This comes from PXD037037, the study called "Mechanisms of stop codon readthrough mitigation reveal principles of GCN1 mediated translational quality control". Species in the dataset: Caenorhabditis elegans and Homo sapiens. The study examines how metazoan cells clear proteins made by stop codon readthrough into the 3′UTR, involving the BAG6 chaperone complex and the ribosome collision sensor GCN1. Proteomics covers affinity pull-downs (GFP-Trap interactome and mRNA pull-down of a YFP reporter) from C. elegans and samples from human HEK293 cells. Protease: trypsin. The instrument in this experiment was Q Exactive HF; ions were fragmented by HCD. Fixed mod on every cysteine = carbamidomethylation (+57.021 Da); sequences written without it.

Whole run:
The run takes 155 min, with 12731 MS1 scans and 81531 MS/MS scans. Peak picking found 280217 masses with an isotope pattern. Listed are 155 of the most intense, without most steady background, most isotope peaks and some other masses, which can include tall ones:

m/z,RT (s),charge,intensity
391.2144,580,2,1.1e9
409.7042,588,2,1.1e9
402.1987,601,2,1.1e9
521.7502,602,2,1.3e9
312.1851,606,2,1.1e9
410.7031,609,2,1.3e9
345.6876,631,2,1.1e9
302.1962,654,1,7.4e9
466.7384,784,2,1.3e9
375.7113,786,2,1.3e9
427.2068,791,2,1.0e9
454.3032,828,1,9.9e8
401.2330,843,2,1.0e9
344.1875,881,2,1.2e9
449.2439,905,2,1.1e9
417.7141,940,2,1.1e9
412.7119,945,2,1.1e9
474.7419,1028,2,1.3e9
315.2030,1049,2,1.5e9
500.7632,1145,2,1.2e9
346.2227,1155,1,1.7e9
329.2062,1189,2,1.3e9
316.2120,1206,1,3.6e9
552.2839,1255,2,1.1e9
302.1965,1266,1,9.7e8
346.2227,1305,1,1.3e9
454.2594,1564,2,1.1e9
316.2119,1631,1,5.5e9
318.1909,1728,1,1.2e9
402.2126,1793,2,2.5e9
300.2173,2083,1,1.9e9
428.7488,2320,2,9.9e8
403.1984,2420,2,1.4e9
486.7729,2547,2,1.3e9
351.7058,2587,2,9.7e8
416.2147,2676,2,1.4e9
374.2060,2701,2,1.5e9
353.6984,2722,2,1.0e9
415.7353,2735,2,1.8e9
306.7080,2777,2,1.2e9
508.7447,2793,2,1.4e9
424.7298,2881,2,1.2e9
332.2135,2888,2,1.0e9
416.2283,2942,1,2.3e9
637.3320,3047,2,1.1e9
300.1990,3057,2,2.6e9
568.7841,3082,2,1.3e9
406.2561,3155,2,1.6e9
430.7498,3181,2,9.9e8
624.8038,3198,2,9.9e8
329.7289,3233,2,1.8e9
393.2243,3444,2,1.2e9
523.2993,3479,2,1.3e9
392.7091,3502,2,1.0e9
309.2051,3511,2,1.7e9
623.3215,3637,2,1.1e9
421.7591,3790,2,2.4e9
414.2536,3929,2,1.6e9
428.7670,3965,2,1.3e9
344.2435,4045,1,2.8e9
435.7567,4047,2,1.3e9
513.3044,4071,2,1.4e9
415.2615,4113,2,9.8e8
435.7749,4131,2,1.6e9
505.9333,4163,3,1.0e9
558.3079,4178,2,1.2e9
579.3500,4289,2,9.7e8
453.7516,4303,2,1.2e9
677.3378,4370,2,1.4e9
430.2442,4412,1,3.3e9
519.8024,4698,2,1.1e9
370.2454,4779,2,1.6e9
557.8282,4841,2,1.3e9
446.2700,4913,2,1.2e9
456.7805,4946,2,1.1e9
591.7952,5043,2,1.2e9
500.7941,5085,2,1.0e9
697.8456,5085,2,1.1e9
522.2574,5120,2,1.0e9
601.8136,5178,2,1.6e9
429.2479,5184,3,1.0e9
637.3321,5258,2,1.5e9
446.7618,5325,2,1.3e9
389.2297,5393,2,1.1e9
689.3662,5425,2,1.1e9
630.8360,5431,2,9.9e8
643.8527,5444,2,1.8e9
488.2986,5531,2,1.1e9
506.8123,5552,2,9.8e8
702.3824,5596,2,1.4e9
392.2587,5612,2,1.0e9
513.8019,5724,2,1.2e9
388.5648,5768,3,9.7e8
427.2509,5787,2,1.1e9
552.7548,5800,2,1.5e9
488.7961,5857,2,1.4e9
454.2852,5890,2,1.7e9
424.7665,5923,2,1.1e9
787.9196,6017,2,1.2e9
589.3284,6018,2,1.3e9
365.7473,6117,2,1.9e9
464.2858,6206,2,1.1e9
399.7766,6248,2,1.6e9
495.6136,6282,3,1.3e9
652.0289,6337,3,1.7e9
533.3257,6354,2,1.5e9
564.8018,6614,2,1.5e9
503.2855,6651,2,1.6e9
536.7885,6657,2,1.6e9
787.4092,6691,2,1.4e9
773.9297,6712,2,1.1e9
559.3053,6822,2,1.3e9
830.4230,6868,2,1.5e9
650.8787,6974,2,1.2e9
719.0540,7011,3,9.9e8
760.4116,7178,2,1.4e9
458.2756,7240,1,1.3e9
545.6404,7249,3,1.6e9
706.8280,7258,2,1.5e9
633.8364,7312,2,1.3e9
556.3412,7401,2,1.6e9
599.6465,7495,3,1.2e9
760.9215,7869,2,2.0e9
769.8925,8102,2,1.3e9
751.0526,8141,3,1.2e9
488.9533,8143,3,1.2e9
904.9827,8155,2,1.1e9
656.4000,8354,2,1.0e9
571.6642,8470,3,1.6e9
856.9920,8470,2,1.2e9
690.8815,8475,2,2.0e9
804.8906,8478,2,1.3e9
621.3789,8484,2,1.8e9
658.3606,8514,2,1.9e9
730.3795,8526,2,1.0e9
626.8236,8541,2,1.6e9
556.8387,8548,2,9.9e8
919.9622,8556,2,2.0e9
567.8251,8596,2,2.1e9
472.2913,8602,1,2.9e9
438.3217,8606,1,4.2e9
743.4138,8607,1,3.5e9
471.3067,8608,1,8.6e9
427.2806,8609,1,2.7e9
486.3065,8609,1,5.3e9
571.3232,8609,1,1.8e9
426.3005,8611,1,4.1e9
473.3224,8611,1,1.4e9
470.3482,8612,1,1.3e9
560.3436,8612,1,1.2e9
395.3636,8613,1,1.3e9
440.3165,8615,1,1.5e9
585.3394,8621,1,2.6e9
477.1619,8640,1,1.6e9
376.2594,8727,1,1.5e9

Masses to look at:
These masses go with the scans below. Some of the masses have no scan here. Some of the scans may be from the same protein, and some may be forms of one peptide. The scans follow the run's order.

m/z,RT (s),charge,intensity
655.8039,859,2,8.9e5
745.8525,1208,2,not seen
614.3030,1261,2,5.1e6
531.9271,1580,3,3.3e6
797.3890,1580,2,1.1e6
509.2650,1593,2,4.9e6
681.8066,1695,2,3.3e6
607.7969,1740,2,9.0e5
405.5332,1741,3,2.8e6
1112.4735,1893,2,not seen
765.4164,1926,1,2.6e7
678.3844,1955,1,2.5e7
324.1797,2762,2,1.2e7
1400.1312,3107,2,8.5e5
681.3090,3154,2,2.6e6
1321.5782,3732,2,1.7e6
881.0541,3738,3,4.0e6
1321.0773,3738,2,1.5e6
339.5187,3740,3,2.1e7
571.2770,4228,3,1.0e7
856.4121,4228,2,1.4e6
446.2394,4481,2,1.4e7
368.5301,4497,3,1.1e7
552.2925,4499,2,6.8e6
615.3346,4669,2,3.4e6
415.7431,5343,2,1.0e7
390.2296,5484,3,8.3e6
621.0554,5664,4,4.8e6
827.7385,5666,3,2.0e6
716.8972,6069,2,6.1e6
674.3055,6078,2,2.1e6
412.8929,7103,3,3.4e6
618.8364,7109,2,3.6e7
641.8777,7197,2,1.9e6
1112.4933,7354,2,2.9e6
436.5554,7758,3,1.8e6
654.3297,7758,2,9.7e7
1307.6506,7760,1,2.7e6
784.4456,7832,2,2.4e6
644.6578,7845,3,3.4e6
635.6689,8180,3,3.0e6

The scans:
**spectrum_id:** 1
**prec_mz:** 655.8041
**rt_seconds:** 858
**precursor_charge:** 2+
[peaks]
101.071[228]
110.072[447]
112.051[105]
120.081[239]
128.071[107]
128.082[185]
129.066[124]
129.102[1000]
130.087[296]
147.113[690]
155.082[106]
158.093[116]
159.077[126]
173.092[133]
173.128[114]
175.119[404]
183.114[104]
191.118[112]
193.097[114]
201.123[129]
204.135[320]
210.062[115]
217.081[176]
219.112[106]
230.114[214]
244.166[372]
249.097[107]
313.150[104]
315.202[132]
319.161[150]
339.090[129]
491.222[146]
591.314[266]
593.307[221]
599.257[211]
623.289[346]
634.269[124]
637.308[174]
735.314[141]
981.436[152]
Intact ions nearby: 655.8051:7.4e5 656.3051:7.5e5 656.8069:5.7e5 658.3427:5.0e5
Peaks accounted for:
147.113	y1 +K
244.166	y2 +P
315.202	y3 +A
981.436	y9
491.222	y9^2
599.257	y11^2 +SE
201.123	b2 +IS
129.102	y1-H2O
130.087	y1-NH3
183.114	b2-H2O
173.128	a2
101.071	imm(Q)
110.072	imm(H)
Possible peptides:
1. ISEDGNQHDAPK (99%)
Protein: Phosphoprotein (CELE_Y37E11AL.2, Q9N443)

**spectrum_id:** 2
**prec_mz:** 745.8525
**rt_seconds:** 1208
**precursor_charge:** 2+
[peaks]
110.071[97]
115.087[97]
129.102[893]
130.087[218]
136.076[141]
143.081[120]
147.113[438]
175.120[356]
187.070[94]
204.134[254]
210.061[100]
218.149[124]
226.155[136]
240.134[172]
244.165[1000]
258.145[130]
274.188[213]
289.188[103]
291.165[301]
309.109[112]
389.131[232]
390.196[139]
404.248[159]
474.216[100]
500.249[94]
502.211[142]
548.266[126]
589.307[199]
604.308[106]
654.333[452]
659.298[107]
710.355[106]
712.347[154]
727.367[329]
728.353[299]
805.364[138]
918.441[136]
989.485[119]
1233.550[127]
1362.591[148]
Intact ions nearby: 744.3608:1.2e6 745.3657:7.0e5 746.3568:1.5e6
Peaks accounted for:
147.113	y1 +K
390.196	y4 +GGE
548.266	y6 +GT
805.364	y8 +EQ
918.441	y9 +L
989.485	y10 +A
1233.550	y12 +DE
1362.591	y13 +E
258.145	b2 +KE
502.211	b4 +DE
129.102	y1-H2O
130.087	y1-NH3
474.216	y5-NH3
659.298	y7-NH3
240.134	b2-H2O
Possible peptides:
1. KEDEALEQGTGGEK (99%)
Protein: Midasin (CELE_F55F10.1, L8E6W9)

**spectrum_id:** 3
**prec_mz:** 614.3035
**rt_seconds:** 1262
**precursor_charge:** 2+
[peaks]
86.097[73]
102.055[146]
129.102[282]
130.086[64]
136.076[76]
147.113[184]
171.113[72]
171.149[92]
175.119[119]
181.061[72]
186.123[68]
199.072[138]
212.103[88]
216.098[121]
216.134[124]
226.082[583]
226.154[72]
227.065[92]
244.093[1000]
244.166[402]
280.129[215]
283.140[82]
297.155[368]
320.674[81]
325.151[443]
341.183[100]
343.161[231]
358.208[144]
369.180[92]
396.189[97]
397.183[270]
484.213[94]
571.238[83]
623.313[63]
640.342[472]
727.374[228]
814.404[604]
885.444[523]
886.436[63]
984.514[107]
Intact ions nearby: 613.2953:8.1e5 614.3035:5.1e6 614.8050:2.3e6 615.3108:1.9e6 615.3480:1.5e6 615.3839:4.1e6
Peaks accounted for:
147.113	y1 +K
244.166	y2 +P
358.208	y3 +N
640.342	y6 +PNA
320.674	y6^2
727.374	y7 +S
814.404	y8 +S
885.444	y9 +A
984.514	y10 +V
244.093	b2 +EN
343.161	b3 +V
129.102	y1-H2O
130.086	y1-NH3
226.154	y2-H2O
341.183	y3-NH3
623.313	y6-NH3
226.082	b2-H2O
227.065	b2-NH3
325.151	b3-H2O
396.189	b4-H2O
571.238	b6-NH3
102.055	a1
216.098	a2
171.113	internal-VA
212.103	internal-PN
283.140	internal-PNA
397.183	internal-PNAN
Possible peptides:
1. ENVASSPNANPK (99%)
Protein: Zinc finger protein ztf-7 (ztf-7, Q20448)

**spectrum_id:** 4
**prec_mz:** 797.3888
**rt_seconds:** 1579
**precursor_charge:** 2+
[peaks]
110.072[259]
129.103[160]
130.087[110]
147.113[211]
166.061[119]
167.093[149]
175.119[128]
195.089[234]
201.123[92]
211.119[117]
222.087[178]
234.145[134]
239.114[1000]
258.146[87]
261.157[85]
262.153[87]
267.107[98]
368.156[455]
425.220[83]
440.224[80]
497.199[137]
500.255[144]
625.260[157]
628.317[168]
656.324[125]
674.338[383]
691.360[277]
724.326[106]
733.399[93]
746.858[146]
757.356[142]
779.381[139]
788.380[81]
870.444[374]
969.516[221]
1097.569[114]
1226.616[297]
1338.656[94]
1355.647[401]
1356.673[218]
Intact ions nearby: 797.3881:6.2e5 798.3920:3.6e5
Peaks accounted for:
175.119	y1 +R
262.153	y2 +S
500.255	y4 +HT
628.317	y5 +Q
757.356	y6 +E
870.444	y7 +L
969.516	y8 +V
1097.569	y9 +Q
1226.616	y10 +E
1355.647	y11 +E
746.858	y12^2 +H
239.114	b2 +TH
368.156	b3 +E
497.199	b4 +E
625.260	b5 +Q
724.326	b6 +V
211.119	a2
788.380	precursor-H2O^2
267.107	internal-HE
110.072	imm(H)
Possible peptides:
1. THEEQVLEQHTSR (99%)
Protein: Uncharacterized protein (tag-322, Q18407)

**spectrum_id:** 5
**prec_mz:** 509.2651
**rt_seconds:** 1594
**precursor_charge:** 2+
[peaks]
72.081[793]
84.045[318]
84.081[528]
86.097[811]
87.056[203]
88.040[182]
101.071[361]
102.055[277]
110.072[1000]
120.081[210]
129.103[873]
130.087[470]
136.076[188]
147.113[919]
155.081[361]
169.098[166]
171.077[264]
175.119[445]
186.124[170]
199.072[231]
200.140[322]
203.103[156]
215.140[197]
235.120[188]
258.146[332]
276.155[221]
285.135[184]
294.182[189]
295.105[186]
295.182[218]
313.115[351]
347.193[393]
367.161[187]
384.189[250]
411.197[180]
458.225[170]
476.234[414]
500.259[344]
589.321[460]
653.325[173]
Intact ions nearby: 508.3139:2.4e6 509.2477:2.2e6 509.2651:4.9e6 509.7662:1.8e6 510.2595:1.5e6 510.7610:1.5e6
Peaks accounted for:
147.113	y1 +K
276.155	y2 +E
347.193	y3 +A
476.234	y4 +E
589.321	y5 +I
129.103	y1-H2O
130.087	y1-NH3
258.146	y2-H2O
458.225	y4-H2O
199.072	b2-NH3
313.115	b3-NH3
411.197	b4-H2O
653.325	b6-H2O
101.071	a1
500.259	precursor-H2O^2
72.081	imm(V)
84.045	imm(E-H2O)
84.081	imm(K-NH3)
86.097	imm(L/I)
87.056	imm(N)
102.055	imm(E)
Possible peptides:
1. QSNVIEAEK (99%)
Protein: Dynein heavy chain, cytoplasmic (dhc-1, Q19020)

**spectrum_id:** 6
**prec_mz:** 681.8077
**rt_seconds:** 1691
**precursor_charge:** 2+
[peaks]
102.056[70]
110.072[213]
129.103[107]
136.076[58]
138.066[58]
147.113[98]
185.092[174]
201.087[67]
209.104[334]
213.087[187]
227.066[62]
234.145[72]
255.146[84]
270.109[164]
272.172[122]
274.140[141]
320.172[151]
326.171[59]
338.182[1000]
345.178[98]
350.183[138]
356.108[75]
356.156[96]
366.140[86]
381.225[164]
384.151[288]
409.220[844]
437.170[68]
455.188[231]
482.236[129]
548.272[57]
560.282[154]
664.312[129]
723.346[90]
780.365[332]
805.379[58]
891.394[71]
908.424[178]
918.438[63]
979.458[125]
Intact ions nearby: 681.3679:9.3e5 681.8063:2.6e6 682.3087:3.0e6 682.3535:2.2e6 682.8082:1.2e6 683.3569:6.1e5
Compared with scan 2, this peptide measures about 128.09 Da lighter. The peaks in common include that scan's y1, y6, y8 and y9.
Peaks accounted for:
147.113	y1 +K
548.272	y6
805.379	y8 +EQ
918.438	y9 +L
129.103	y1-H2O
227.066	b2-H2O
356.108	b3-H2O
102.056	a1
Possible peptides:
1. EDEALEQGTGGEK (90%)
Protein: Midasin (CELE_F55F10.1, L8E6W9)

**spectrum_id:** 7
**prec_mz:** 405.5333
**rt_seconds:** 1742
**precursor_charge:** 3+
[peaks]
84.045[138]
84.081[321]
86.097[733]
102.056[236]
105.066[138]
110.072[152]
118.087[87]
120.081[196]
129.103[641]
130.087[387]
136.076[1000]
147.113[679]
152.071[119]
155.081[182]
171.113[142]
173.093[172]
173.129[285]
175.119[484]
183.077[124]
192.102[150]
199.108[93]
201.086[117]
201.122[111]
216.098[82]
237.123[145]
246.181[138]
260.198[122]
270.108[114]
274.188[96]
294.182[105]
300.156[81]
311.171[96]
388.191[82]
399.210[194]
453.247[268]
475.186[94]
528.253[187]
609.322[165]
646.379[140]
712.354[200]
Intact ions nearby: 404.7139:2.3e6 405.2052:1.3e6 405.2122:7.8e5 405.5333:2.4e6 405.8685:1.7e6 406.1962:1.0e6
Peaks accounted for:
175.119	y1 +R
399.210	y3 +SH
528.253	y4 +E
84.045	imm(E-H2O)
86.097	imm(L/I)
102.056	imm(E)
110.072	imm(H)
Possible peptides:
1. VPTM[+15.9949]EIESHR (90%)
Protein: Dynein heavy chain, cytoplasmic (dhc-1, Q19020)

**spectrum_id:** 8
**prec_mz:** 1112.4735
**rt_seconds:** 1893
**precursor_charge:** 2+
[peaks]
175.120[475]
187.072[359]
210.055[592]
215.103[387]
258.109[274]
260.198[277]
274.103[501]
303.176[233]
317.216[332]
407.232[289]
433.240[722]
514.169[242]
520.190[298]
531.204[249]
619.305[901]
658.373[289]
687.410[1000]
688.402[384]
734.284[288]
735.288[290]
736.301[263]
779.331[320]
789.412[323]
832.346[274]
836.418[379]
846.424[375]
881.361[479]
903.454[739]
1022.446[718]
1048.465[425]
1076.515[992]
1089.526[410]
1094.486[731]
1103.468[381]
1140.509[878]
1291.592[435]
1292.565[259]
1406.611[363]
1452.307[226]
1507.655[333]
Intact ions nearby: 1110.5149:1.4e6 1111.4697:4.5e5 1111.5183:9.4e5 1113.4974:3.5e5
Peaks accounted for:
433.240	y5
619.305	y7 +GE
789.412	y9 +GI
846.424	y10 +G
903.454	y11 +G
1089.526	y13 +GE
1291.592	y15 +DS
1406.611	y16 +D
1507.655	y17 +T
258.109	b2 +QE
531.204	b5 +SGE
1103.468	precursor-NH3^2
274.103	internal-ESG
Possible peptides:
1. QESGEGQTDDSGEGGGIGEGGTAK as its M+1 isotope (90%)
Protein: Midasin (CELE_F55F10.1, L8E6W9)

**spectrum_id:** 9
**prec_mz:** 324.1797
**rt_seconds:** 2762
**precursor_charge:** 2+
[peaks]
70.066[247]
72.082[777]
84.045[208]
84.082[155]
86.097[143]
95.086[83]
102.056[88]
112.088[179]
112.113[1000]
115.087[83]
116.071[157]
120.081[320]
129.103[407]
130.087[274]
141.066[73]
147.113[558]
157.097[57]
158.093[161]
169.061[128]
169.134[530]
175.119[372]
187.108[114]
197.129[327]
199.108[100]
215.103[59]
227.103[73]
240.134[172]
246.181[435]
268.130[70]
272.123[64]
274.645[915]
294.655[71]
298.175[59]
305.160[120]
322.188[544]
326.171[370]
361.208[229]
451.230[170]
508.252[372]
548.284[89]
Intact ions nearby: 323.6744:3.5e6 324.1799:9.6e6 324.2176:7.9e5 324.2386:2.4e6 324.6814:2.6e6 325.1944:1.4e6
Peaks accounted for: none
Possible peptides: unassigned

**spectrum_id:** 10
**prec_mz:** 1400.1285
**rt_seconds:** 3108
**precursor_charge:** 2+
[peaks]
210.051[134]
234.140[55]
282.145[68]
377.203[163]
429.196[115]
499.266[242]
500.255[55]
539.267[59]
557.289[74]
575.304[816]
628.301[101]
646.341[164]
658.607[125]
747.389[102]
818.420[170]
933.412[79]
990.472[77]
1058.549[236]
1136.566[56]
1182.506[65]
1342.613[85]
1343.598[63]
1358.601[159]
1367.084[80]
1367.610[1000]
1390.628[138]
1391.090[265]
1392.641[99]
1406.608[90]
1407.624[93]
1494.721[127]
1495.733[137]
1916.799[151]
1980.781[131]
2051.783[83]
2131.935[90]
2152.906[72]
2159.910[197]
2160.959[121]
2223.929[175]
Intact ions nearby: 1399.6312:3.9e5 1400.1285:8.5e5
Peaks accounted for:
377.203	y3 +TEK
575.304	y5 +PT
646.341	y6 +A
747.389	y7 +T
818.420	y8 +A
990.472	y10 +GD
499.266	b4
628.301	b5 +E
1406.608	b12
933.412	b17^2
1980.781	b18 +D
2152.906	b20 +AT
2223.929	b21 +A
557.289	y5-H2O
1916.799	b18-CH4SO
1367.610	precursor-CH4SO^2
1390.628	precursor-H2O^2
1391.090	precursor-NH3^2
429.196	internal-PTTE
Possible peptides:
1. RNLDETM[+15.9949]NESTVSEAN[+0.9840]GDATAPTTEK as its M+1 isotope (80%)
2. RNLDETM[+15.9949]N[+0.9840]ESTVSEANGDATAPTTEK as its M+1 isotope (10%)
Protein: Putative H/ACA ribonucleoprotein complex subunit 2-like protein (Y48A6B.3, Q9XXD4)

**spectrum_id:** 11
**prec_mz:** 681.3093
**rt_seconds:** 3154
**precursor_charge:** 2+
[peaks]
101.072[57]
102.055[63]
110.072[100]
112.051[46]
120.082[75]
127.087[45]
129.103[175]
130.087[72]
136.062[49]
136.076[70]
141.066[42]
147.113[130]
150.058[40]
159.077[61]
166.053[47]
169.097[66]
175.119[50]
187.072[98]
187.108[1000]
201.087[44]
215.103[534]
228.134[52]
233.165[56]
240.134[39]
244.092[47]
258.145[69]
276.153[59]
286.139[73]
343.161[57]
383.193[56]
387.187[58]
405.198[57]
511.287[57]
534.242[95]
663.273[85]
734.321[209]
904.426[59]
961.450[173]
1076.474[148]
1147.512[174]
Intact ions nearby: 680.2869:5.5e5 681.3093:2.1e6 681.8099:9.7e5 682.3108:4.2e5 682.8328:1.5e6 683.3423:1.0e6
Peaks accounted for:
147.113	y1 +K
276.153	y2 +E
405.198	y3 +E
534.242	y4 +E
734.321	y6 +AE
904.426	y8 +GL
961.450	y9 +G
1076.474	y10 +D
1147.512	y11 +A
215.103	b2 +DV
286.139	b3 +A
129.103	y1-H2O
130.087	y1-NH3
387.187	y3-H2O
187.108	a2
258.145	a3
159.077	internal-AD-CO
187.072	internal-AD
201.087	internal-AE
228.134	internal-GGL
244.092	internal-ADG
343.161	internal-VADG
102.055	imm(E)
Possible peptides:
1. DVADGGLAEEEEK (99%)
Protein: Midasin (CELE_F55F10.1, L8E6W9)

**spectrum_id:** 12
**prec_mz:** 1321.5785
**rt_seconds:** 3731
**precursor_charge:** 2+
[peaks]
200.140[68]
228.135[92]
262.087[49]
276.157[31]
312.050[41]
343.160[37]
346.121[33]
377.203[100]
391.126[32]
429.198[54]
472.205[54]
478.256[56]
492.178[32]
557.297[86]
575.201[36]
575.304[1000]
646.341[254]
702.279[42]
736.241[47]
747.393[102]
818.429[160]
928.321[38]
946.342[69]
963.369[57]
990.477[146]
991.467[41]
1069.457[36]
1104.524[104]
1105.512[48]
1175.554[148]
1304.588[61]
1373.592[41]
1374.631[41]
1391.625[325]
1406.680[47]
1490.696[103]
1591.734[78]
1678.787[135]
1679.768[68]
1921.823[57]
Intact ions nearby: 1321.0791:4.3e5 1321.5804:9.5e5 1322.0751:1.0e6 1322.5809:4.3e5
Peaks accounted for:
276.157	y2 +EK
377.203	y3 +T
478.256	y4 +T
575.304	y5 +P
646.341	y6 +A
747.393	y7 +T
818.429	y8 +A
990.477	y10 +GD
1104.524	y11 +N
1175.554	y12 +A
1304.588	y13 +E
1391.625	y14 +S
1490.696	y15 +V
1591.734	y16 +T
1678.787	y17 +S
228.135	b2 +NL
343.160	b3 +D
472.205	b4 +E
963.369	b8
557.297	y5-H2O
1373.592	y14-H2O
702.279	b6-H2O
946.342	b8-NH3
200.140	a2
262.087	internal-M[+15.9949]N
391.126	internal-M[+15.9949]NE
429.198	internal-PTTE
492.178	internal-ETM[+15.9949]N
Possible peptides:
1. NLDETM[+15.9949]NESTVSEANGDATAPTTEK as its M+1 isotope (99%)
Protein: Putative H/ACA ribonucleoprotein complex subunit 2-like protein (Y48A6B.3, Q9XXD4)

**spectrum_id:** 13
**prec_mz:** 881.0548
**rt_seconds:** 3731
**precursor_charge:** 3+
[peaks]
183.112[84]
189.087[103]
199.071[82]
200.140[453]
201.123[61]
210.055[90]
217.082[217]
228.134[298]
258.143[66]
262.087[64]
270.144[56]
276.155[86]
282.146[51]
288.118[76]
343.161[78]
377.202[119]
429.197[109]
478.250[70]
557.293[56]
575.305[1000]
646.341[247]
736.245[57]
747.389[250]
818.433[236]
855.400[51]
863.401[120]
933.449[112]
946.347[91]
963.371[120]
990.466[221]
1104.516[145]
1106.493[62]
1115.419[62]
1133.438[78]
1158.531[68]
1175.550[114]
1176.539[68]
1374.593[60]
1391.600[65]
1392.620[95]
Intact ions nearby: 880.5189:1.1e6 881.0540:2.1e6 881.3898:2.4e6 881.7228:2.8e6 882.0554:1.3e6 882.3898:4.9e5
Peaks accounted for:
276.155	y2 +EK
377.202	y3 +T
478.250	y4 +T
575.305	y5 +P
646.341	y6 +A
747.389	y7 +T
818.433	y8 +A
933.449	y9 +D
990.466	y10 +G
1104.516	y11 +N
1175.550	y12 +A
228.134	b2 +NL
343.161	b3 +D
963.371	b8
258.143	y2-H2O
557.293	y5-H2O
1158.531	y12-NH3
1374.593	y14-NH3
946.347	b8-NH3
1133.438	b10-H2O
200.140	a2
183.112	internal-TV-H2O
189.087	internal-ST
199.071	internal-ES-H2O
201.123	internal-TV
217.082	internal-ES
262.087	internal-M[+15.9949]N
270.144	internal-TAP
288.118	internal-SEA
429.197	internal-PTTE
Possible peptides:
1. NLDETM[+15.9949]NESTVSEANGDATAPTTEK (99%)
Protein: Putative H/ACA ribonucleoprotein complex subunit 2-like protein (Y48A6B.3, Q9XXD4)

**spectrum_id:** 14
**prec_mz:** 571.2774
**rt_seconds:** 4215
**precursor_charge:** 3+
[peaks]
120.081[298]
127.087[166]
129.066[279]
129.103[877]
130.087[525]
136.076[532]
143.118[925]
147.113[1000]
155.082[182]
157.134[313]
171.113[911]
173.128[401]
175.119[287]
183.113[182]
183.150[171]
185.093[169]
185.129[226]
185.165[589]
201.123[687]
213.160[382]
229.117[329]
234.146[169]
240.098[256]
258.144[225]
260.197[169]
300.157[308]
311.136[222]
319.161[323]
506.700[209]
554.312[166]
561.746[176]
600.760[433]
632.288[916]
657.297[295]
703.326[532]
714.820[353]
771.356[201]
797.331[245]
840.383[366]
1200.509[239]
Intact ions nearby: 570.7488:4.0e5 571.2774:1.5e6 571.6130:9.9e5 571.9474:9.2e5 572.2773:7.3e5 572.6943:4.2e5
Peaks accounted for:
147.113	y1 +K
319.161	y3 +GD
632.288	y6 +PSE
703.326	y7 +A
840.383	y8 +H
1200.509	y12
600.760	y12^2
657.297	y13^2 +L
714.820	y14^2 +D
771.356	y15^2 +L
171.113	b2 +VA
129.103	y1-H2O
130.087	y1-NH3
143.118	a2
157.134	internal-AL-CO
173.128	internal-LS-CO
183.113	internal-LS-H2O
185.093	internal-PS
185.129	internal-AL
201.123	internal-LS
229.117	internal-LD
300.157	internal-ALD
Possible peptides:
1. VALDLSDSAHAPSEGDK (99%)
Protein: Dynein heavy chain, cytoplasmic (dhc-1, Q19020)

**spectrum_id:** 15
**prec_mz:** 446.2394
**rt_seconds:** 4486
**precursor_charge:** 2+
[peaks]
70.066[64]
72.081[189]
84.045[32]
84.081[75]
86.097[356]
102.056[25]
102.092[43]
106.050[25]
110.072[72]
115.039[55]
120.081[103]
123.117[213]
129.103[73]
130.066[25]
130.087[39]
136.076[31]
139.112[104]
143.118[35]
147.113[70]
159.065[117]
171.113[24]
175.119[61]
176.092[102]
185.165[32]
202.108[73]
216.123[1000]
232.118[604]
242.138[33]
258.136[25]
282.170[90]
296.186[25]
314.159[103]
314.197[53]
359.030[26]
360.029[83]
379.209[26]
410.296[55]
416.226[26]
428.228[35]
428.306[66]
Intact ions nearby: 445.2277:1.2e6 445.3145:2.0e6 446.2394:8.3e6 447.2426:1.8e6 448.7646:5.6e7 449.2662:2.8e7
Peaks accounted for:
175.119	y1 +R
379.209	y3 +FG
129.103	a2
72.081	imm(V)
84.045	imm(Q-NH3)
86.097	imm(L/I)
120.081	imm(F)
Possible peptides:
1. VGLQDFGR (85%)
Protein: Acyl-CoA dehydrogenase family member 11 (acds-10, O01590)

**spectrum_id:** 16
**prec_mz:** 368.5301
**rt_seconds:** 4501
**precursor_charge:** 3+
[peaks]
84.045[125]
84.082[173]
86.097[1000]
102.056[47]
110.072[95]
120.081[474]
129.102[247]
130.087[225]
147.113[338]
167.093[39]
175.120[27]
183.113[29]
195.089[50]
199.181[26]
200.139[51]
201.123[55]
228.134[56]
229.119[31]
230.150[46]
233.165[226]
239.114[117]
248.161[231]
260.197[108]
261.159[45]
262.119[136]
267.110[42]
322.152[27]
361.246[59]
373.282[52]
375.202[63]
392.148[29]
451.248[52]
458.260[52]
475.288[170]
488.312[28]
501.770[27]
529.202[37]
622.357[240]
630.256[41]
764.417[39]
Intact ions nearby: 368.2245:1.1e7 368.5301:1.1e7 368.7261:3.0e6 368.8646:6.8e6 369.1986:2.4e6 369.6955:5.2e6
Peaks accounted for:
147.113	y1 +K
260.197	y2 +L
373.282	y3 +L
488.312	y4 +D
764.417	y6 +EF
451.248	y7^2 +H
501.770	y8^2 +T
129.102	y1-H2O
130.087	y1-NH3
322.152	b3-H2O
201.123	internal-DL-CO
229.119	internal-DL
239.114	internal-TH
267.110	internal-HE
392.148	internal-EFD
529.202	internal-HEFD
84.045	imm(E-H2O)
84.082	imm(K-NH3)
86.097	imm(L/I)
102.056	imm(E)
110.072	imm(H)
120.081	imm(F)
Possible peptides:
1. TTHEFDLLK (99%)
Protein: Zinc finger protein ztf-7 (ztf-7, Q20448)

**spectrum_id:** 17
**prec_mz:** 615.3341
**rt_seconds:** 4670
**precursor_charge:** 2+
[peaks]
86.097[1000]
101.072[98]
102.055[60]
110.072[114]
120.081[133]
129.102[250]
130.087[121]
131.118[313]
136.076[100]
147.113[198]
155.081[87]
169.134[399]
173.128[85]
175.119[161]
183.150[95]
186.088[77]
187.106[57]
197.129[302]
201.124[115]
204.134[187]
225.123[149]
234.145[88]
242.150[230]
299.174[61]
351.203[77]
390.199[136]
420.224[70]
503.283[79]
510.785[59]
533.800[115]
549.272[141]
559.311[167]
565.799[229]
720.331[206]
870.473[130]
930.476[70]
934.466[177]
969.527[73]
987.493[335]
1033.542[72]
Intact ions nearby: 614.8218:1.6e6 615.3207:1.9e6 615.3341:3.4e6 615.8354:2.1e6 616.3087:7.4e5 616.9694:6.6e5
Peaks accounted for:
147.113	y1 +K
204.134	y2 +G
390.199	y4 +GE
503.283	y5 +L
934.466	y9
1033.542	y10 +V
565.799	y11^2 +P
197.129	b2 +VP
129.102	y1-H2O
130.087	y1-NH3
187.106	y2-NH3
870.473	y9-CH4SO
533.800	y11-CH4SO^2
169.134	a2
86.097	imm(L/I)
102.055	imm(E)
Possible peptides:
1. VPVGNM[+15.9949]LLGEGK (99%)
Protein: Acyl-CoA dehydrogenase family member 11 (acds-10, O01590)

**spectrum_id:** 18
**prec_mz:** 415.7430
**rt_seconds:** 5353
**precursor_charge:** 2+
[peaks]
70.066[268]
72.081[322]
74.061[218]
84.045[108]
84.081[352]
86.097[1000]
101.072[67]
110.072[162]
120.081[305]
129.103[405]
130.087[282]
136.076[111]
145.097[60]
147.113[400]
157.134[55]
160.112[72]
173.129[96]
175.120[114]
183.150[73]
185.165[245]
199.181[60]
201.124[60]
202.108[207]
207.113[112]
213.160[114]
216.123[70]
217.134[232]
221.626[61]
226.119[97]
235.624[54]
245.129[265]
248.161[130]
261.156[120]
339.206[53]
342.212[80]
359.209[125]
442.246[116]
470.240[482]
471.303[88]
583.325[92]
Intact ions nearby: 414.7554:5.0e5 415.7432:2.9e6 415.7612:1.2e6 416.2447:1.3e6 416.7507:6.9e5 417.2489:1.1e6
Peaks accounted for: none
Possible peptides: not identified

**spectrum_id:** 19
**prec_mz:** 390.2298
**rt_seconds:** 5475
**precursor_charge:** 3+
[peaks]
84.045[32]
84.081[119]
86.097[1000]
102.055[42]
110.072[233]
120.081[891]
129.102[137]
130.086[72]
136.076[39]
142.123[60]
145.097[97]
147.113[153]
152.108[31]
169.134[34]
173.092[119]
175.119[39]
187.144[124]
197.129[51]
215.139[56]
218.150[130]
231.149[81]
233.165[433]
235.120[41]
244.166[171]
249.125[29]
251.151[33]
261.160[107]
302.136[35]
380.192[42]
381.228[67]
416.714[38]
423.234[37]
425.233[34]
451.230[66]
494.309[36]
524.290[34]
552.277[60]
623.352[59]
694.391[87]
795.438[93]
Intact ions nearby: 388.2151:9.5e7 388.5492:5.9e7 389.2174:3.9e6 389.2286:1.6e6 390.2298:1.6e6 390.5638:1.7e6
Peaks accounted for:
147.113	y1 +K
244.166	y2 +P
381.228	y3 +H
494.309	y4 +I
623.352	y5 +E
694.391	y6 +A
795.438	y7 +T
261.160	b2 +LF
129.102	y1-H2O
130.086	y1-NH3
233.165	a2
145.097	internal-TA-CO
173.092	internal-TA
187.144	internal-LT-CO
197.129	internal-LT-H2O
215.139	internal-LT
235.120	internal-HP
251.151	internal-IH
302.136	internal-TAE
380.192	internal-EIH
451.230	internal-AEIH
84.045	imm(E-H2O)
84.081	imm(K-NH3)
86.097	imm(L/I)
102.055	imm(E)
110.072	imm(H)
120.081	imm(F)
Possible peptides:
1. LFLTAEIHPK (99%)
Protein: Dynein heavy chain, cytoplasmic (dhc-1, Q19020)

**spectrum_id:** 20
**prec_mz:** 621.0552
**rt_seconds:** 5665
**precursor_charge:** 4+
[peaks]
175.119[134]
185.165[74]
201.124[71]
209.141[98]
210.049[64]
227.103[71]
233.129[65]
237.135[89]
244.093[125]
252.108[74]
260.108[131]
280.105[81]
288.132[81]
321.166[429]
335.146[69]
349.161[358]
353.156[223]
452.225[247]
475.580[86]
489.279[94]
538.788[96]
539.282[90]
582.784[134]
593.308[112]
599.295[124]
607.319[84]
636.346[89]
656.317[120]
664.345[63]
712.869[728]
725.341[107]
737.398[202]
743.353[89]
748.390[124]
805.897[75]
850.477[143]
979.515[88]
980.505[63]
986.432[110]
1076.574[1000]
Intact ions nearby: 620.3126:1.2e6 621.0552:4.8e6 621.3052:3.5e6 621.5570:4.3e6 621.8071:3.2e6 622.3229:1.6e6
Peaks accounted for:
175.119	y1 +R
489.279	y4 +TNV
636.346	y5 +F
737.398	y6 +T
850.477	y7 +I
979.515	y8 +E
1076.574	y9 +P
538.788	y9^2
607.319	y10^2 +H
664.345	y12^2 +GG
712.869	y13^2 +P
475.580	y13^3
748.390	y14^2 +A
805.897	y15^2 +D
353.156	b3 +NTH
452.225	b4 +V
599.295	b5 +F
656.317	b6 +G
743.353	b7 +S
986.432	b9 +QD
335.146	b3-H2O
725.341	b7-H2O
209.141	internal-HV-CO
227.103	internal-PE
237.135	internal-HV
244.093	internal-QD
252.108	internal-GGH
349.161	internal-PGGH
Possible peptides:
1. NTHVFGSQDAPGGHPEITFTNVR (99%)
Protein: Acyl-CoA dehydrogenase family member 11 (acds-10, O01590)

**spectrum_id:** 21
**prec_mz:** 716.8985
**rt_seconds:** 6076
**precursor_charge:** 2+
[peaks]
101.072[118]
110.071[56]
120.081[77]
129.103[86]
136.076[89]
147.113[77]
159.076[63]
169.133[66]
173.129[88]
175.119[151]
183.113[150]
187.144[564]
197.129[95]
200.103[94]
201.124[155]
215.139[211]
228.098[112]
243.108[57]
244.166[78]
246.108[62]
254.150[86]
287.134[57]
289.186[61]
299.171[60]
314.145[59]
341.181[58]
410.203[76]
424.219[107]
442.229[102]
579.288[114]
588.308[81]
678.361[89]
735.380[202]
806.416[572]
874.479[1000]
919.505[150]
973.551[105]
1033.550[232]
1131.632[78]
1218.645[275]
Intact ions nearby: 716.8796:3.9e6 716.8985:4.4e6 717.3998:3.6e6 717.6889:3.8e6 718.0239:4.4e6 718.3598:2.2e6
Peaks accounted for:
175.119	y1 +R
579.288	y5
678.361	y6 +V
874.479	y8 +PV
973.551	y9 +V
1131.632	y11 +GT
1218.645	y12 +S
215.139	b2 +TL
197.129	b2-H2O
341.181	b4-H2O
442.229	b5-H2O
187.144	a2
159.076	internal-GT
173.129	internal-LS-CO
183.113	internal-LS-H2O
201.124	internal-LS
228.098	internal-SGT-H2O
246.108	internal-SGT
136.076	imm(Y)
Possible peptides:
1. TLSGTVPVVGYSPR (99%)
Protein: Zinc finger protein ztf-7 (ztf-7, Q20448)

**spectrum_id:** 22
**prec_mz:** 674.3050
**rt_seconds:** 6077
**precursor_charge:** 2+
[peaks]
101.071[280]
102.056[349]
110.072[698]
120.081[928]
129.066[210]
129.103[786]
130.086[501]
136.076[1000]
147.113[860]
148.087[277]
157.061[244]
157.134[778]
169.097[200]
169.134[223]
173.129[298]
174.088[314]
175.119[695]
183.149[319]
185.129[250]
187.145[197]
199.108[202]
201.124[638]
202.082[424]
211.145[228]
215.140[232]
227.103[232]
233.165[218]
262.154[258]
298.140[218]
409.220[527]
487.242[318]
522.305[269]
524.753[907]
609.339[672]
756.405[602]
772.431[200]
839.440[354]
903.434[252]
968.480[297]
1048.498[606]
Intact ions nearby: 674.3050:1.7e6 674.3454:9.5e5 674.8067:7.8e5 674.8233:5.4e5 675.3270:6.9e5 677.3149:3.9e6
Peaks accounted for:
175.119	y1 +R
262.154	y2 +S
409.220	y3 +F
522.305	y4 +I
609.339	y5 +S
756.405	y6 +F
903.434	y7 +M[+15.9949]
202.082	b2 +NS
839.440	y7-CH4SO
968.480	y8-CH4SO
174.088	a2
102.056	imm(E)
120.081	imm(F)
Possible peptides:
1. NSNEM[+15.9949]FSIFSR (99%)
Protein: Dynein heavy chain, cytoplasmic (dhc-1, Q19020)

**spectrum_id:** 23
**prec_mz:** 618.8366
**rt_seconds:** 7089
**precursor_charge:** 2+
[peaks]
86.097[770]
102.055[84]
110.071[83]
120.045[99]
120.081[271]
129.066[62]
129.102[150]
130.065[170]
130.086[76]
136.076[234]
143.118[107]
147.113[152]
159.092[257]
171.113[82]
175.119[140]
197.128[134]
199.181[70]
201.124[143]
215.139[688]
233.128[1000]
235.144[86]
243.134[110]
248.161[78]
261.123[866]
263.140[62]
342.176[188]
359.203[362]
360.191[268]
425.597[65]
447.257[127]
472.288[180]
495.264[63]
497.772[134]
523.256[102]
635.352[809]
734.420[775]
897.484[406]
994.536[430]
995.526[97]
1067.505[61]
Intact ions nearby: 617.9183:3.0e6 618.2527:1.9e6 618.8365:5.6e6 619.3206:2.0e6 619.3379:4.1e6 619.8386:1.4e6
Peaks accounted for:
175.119	y1 +R
359.203	y3 +PS
472.288	y4 +I
635.352	y5 +Y
734.420	y6 +V
897.484	y7 +Y
994.536	y8 +P
497.772	y8^2
243.134	b2 +EI
342.176	y3-NH3
102.055	a1
215.139	a2
233.128	internal-PY-CO
235.144	internal-YV-CO
261.123	internal-PY
263.140	internal-YV
360.191	internal-PYV
523.256	internal-PYVY
86.097	imm(L/I)
136.076	imm(Y)
Possible peptides:
1. EIPYVYIPSR (99%)
Protein: Putative H/ACA ribonucleoprotein complex subunit 2-like protein (Y48A6B.3, Q9XXD4)

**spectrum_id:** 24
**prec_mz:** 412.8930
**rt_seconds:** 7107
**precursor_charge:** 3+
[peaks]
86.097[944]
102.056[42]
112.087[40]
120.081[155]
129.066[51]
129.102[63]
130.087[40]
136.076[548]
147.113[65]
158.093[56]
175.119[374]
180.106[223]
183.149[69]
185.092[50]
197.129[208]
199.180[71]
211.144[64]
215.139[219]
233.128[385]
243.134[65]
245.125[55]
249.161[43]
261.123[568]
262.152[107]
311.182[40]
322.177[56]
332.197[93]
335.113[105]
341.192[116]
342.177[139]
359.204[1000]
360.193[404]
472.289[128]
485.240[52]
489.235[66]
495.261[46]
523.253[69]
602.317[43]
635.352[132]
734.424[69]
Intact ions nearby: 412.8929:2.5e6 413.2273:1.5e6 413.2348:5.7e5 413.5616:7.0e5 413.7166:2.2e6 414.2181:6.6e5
Same neutral mass as scan 23, at another charge and at about the same time. The peaks in common include that scan's b2, y1, y3, y4, y5 and y6.
Peaks accounted for:
175.119	y1 +R
262.152	y2 +S
359.204	y3 +P
180.106	y3^2
472.289	y4 +I
635.352	y5 +Y
734.424	y6 +V
243.134	b2 +EI
602.317	b5 +PYV
158.093	y1-NH3
245.125	y2-NH3
341.192	y3-H2O
342.177	y3-NH3
322.177	b3-H2O
485.240	b4-H2O
102.056	a1
215.139	a2
183.149	internal-IP-CO
185.092	internal-PS
211.144	internal-IP
233.128	internal-PY-CO
261.123	internal-PY
360.193	internal-PYV
523.253	internal-PYVY
86.097	imm(L/I)
112.087	imm(R-NH3)
136.076	imm(Y)
Possible peptides:
1. EIPYVYIPSR (99%)
Protein: Putative H/ACA ribonucleoprotein complex subunit 2-like protein (Y48A6B.3, Q9XXD4)

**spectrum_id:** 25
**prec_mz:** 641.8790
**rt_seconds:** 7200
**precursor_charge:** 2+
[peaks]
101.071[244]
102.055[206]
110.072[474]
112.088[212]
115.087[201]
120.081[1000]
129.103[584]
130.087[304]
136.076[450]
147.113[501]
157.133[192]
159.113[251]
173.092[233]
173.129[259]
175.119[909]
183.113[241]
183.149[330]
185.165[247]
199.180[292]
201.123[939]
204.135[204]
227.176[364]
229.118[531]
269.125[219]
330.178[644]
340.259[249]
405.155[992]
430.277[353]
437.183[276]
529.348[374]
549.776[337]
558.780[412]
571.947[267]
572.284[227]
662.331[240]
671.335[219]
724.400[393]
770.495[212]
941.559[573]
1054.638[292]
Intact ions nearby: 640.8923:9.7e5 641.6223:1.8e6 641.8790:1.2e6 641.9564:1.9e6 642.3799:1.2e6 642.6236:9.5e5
Peaks accounted for:
175.119	y1 +R
430.277	y4 +AAI
529.348	y5 +V
770.495	y7 +QL
941.559	y9 +GN
1054.638	y10 +L
229.118	b2 +EV
102.055	a1
201.123	a2
101.071	imm(Q)
112.088	imm(R-NH3)
Possible peptides:
1. EVLGNQLVAAIR (99%)
Protein: Midasin (CELE_F55F10.1, L8E6W9)

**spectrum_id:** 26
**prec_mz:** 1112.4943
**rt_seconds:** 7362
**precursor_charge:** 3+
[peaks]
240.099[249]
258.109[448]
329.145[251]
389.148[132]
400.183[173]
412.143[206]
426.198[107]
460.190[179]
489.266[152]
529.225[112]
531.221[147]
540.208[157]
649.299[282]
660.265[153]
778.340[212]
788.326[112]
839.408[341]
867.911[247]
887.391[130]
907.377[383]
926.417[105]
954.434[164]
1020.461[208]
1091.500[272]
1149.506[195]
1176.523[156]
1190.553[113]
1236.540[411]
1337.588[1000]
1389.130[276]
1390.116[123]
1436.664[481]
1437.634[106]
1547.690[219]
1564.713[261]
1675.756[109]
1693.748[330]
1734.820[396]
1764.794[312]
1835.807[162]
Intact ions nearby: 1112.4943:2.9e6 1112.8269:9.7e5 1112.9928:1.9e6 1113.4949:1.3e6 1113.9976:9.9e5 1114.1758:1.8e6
Peaks accounted for:
839.408	y7
954.434	y8 +D
1091.500	y9 +H
1190.553	y10 +V
1734.820	y15
867.911	y15^2
1176.523	y22^2
1389.130	y27^2
258.109	b2 +EQ
240.099	b2-H2O
412.143	b4-H2O
540.208	b5-H2O
329.145	internal-AGAE
426.198	internal-PAGAE
Possible peptides:
1. EQGDQPAGAESGGEESAPATFQVHDGLFMTDR as its M+1 isotope (90%)
Protein: Dynein heavy chain, cytoplasmic (dhc-1, Q19020)

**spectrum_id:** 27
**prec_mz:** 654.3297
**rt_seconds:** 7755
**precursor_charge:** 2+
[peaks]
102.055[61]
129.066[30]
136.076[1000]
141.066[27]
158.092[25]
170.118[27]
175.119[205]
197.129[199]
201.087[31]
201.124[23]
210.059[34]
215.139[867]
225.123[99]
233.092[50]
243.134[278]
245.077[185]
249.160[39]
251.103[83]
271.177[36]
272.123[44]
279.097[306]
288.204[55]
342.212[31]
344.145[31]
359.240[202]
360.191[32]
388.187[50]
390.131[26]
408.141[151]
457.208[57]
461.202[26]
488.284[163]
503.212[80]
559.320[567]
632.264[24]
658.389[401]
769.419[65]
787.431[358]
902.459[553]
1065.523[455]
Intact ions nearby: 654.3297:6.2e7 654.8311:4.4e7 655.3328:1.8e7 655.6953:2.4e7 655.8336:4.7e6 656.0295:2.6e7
Peaks accounted for:
175.119	y1 +R
288.204	y2 +L
359.240	y3 +A
488.284	y4 +E
559.320	y5 +A
658.389	y6 +V
787.431	y7 +E
902.459	y8 +D
1065.523	y9 +Y
243.134	b2 +EL
158.092	y1-NH3
271.177	y2-NH3
342.212	y3-NH3
769.419	y7-H2O
225.123	b2-H2O
388.187	b3-H2O
503.212	b4-H2O
102.055	a1
215.139	a2
201.087	internal-AE
245.077	internal-DE
251.103	internal-YD-CO
272.123	internal-AEA
279.097	internal-YD
344.145	internal-DEV
390.131	internal-YDE-H2O
408.141	internal-YDE
136.076	imm(Y)
Possible peptides:
1. ELYDEVAEALR (99%)
Protein: Putative H/ACA ribonucleoprotein complex subunit 2-like protein (Y48A6B.3, Q9XXD4)

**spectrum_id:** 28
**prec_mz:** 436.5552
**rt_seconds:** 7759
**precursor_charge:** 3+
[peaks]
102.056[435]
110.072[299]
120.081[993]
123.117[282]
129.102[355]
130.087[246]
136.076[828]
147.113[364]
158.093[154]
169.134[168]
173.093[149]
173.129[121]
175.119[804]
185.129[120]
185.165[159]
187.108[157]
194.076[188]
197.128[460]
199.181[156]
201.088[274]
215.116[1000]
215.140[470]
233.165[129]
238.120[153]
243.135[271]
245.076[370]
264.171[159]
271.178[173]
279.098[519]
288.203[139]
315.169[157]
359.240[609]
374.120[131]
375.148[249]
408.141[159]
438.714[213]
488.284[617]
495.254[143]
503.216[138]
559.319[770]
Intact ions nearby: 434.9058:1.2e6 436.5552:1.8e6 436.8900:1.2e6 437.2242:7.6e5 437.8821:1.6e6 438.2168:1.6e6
Same neutral mass as scan 27, in a different charge state and at about the same time. Recurring here: scan 27's b2, y1, y2, y3, y4 and y5.
Peaks accounted for:
175.119	y1 +R
288.203	y2 +L
359.240	y3 +A
488.284	y4 +E
559.319	y5 +A
243.135	b2 +EL
158.093	y1-NH3
271.178	y2-NH3
503.216	b4-H2O
102.056	a1
215.140	a2
173.093	internal-AE-CO
185.129	internal-AL
201.088	internal-AE
245.076	internal-DE
279.098	internal-YD
408.141	internal-YDE
136.076	imm(Y)
Possible peptides:
1. ELYDEVAEALR (99%)
Protein: Putative H/ACA ribonucleoprotein complex subunit 2-like protein (Y48A6B.3, Q9XXD4)

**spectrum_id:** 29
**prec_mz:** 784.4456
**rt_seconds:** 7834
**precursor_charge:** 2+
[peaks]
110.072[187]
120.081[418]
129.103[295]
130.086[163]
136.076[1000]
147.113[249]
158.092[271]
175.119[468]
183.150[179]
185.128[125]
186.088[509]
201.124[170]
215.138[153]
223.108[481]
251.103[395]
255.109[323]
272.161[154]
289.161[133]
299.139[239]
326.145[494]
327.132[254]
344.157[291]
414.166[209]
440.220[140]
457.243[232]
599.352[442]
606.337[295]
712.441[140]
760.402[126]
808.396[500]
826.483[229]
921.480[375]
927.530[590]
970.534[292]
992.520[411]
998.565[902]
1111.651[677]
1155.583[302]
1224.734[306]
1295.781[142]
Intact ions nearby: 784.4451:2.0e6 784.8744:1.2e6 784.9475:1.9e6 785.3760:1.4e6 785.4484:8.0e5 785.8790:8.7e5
Peaks accounted for:
175.119	y1 +R
599.352	y5
712.441	y6 +L
826.483	y7 +N
927.530	y8 +T
998.565	y9 +A
1111.651	y10 +L
1224.734	y11 +L
1295.781	y12 +A
186.088	b2 +NA
344.157	b4 +SA
457.243	b5 +L
255.109	b3-H2O
326.145	b4-H2O
327.132	b4-NH3
440.220	b5-NH3
158.092	a2
185.128	internal-AL
272.161	internal-SAL
Possible peptides:
1. NASALLATNLPVVER (99%)
Protein: Myb-binding protein 1A-like protein (CELE_R02F2.7, Q21649)

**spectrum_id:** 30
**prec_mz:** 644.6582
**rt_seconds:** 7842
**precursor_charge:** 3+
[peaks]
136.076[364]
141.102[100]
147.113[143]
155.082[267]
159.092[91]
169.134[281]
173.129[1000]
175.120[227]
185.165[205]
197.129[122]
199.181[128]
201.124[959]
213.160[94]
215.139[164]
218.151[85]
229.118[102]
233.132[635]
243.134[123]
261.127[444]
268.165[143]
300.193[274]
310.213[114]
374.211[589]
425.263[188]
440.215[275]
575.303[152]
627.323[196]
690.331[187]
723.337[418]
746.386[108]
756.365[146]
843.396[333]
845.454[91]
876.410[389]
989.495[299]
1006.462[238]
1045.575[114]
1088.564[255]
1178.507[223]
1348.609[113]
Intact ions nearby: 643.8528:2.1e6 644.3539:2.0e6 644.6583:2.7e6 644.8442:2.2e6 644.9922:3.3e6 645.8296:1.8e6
Peaks accounted for:
175.120	y1 +R
425.263	y3 +LH
627.323	y5 +SD
756.365	y6 +E
843.396	y7 +S
1006.462	y8 +Y
1178.507	y10 +GD
1348.609	y12 +GL
723.337	y13^2 +P
261.127	b2 +M[+15.9949]I
374.211	b3 +L
197.129	b2-CH4SO
310.213	b3-CH4SO
233.132	a2
268.165	internal-LPG
440.215	internal-PGLGD
136.076	imm(Y)
Possible peptides:
1. M[+15.9949]ILLPGLGDYSESDLHR (99%)
Protein: Acyl-CoA dehydrogenase family member 11 (acds-10, O01590)

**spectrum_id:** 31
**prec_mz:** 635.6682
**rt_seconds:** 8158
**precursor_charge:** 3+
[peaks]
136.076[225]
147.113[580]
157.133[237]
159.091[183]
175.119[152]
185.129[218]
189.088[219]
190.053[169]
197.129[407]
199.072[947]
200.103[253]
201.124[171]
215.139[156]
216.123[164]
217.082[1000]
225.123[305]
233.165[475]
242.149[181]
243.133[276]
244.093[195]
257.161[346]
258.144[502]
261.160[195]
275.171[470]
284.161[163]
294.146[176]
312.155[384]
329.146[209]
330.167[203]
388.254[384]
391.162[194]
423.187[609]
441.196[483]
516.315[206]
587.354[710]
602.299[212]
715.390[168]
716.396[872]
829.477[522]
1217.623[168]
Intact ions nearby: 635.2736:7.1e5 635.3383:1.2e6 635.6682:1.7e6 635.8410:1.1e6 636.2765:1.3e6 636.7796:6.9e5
Peaks accounted for:
147.113	y1 +K
602.299	y6
715.390	y7 +L
1217.623	y12
185.129	b2 +IA
157.133	a2
Possible peptides:
1. IANEFISTSNLLGHGFGK (90%)
Protein: Myb-binding protein 1A-like protein (CELE_R02F2.7, Q21649)

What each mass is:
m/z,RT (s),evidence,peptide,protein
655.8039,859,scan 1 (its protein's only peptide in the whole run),ISEDGNQHDAPK,Phosphoprotein (Q9N443) (rests on one peptide)
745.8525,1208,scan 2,KEDEALEQGTGGEK,Midasin (L8E6W9)
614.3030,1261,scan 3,ENVASSPNANPK,ztf-7
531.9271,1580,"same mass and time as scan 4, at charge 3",THEEQVLEQHTSR,tag-322
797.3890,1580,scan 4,THEEQVLEQHTSR,tag-322
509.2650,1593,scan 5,QSNVIEAEK,dhc-1
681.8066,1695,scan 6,EDEALEQGTGGEK,Midasin (L8E6W9)
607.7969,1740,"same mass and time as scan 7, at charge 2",VPTM[+15.9949]EIESHR,dhc-1
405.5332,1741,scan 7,VPTM[+15.9949]EIESHR,dhc-1
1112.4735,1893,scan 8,QESGEGQTDDSGEGGGIGEGGTAK as its M+1 isotope,Midasin (L8E6W9)
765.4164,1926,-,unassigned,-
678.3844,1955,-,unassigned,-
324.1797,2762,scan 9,unassigned,-
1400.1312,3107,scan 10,RNLDETM[+15.9949]NESTVSEAN[+0.9840]GDATAPTTEK as its M+1 isotope (uncertain),Y48A6B.3
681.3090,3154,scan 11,DVADGGLAEEEEK,Midasin (L8E6W9)
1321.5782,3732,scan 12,NLDETM[+15.9949]NESTVSEANGDATAPTTEK as its M+1 isotope,Y48A6B.3
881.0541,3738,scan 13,NLDETM[+15.9949]NESTVSEANGDATAPTTEK,Y48A6B.3
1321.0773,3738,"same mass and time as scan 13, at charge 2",NLDETM[+15.9949]NESTVSEANGDATAPTTEK,Y48A6B.3
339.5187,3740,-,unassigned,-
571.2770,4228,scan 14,VALDLSDSAHAPSEGDK,dhc-1
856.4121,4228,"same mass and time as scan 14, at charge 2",VALDLSDSAHAPSEGDK,dhc-1
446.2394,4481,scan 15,VGLQDFGR,acds-10
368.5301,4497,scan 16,TTHEFDLLK,ztf-7
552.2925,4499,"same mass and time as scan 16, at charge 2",TTHEFDLLK,ztf-7
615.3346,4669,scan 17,VPVGNM[+15.9949]LLGEGK,acds-10
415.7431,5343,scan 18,unassigned,-
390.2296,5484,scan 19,LFLTAEIHPK,dhc-1
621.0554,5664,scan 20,NTHVFGSQDAPGGHPEITFTNVR,acds-10
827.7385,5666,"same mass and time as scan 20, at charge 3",NTHVFGSQDAPGGHPEITFTNVR,acds-10
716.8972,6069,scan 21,TLSGTVPVVGYSPR,ztf-7
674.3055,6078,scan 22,NSNEM[+15.9949]FSIFSR,dhc-1
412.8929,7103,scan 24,EIPYVYIPSR,Y48A6B.3
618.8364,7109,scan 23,EIPYVYIPSR,Y48A6B.3
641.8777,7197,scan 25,EVLGNQLVAAIR,Midasin (L8E6W9)
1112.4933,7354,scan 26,EQGDQPAGAESGGEESAPATFQVHDGLFMTDR as its M+1 isotope,dhc-1
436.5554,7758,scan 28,ELYDEVAEALR,Y48A6B.3
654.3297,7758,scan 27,ELYDEVAEALR,Y48A6B.3
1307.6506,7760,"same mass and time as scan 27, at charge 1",ELYDEVAEALR,Y48A6B.3
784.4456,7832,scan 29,NASALLATNLPVVER,Myb-binding protein 1A-like protein (Q21649)
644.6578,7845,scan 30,M[+15.9949]ILLPGLGDYSESDLHR,acds-10
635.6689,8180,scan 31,IANEFISTSNLLGHGFGK,Myb-binding protein 1A-like protein (Q21649)

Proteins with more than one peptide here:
- Scans 2, 6, 8, 11 and 25: 5 peptides of Midasin (CELE_F55F10.1, L8E6W9). These scans cover residues 66-77, 3599-3622, 3863-3876 and 3884-3896 of its 4362 residues.
- Scans 3, 16 and 21: 3 peptides of Zinc finger protein ztf-7 (ztf-7, Q20448). These scans cover residues 17-28, 170-183 and 468-476 of its 614 residues.
- Scans 5, 7, 14, 19, 22 and 26: 6 peptides of Dynein heavy chain, cytoplasmic (dhc-1, Q19020). These scans cover residues 77-108, 117-125, 559-569, 1269-1285, 2494-2503 and 4072-4081 of its 4568 residues.
- Scans 10, 12, 13, 23, 24, 27 and 28: 4 peptides of Putative H/ACA ribonucleoprotein complex subunit 2-like protein (Y48A6B.3, Q9XXD4). These scans cover residues 4-29, 111-120 and 146-156 of its 163 residues.
- Scans 15, 17, 20 and 30: 4 peptides of Acyl-CoA dehydrogenase family member 11 (acds-10, O01590). These scans cover residues 367-374, 470-486 and 797-831 of its 985 residues.
- Scans 29 and 31: 2 peptides of Myb-binding protein 1A-like protein (CELE_R02F2.7, Q21649). These scans cover residues 121-138 and 661-675 of its 693 residues.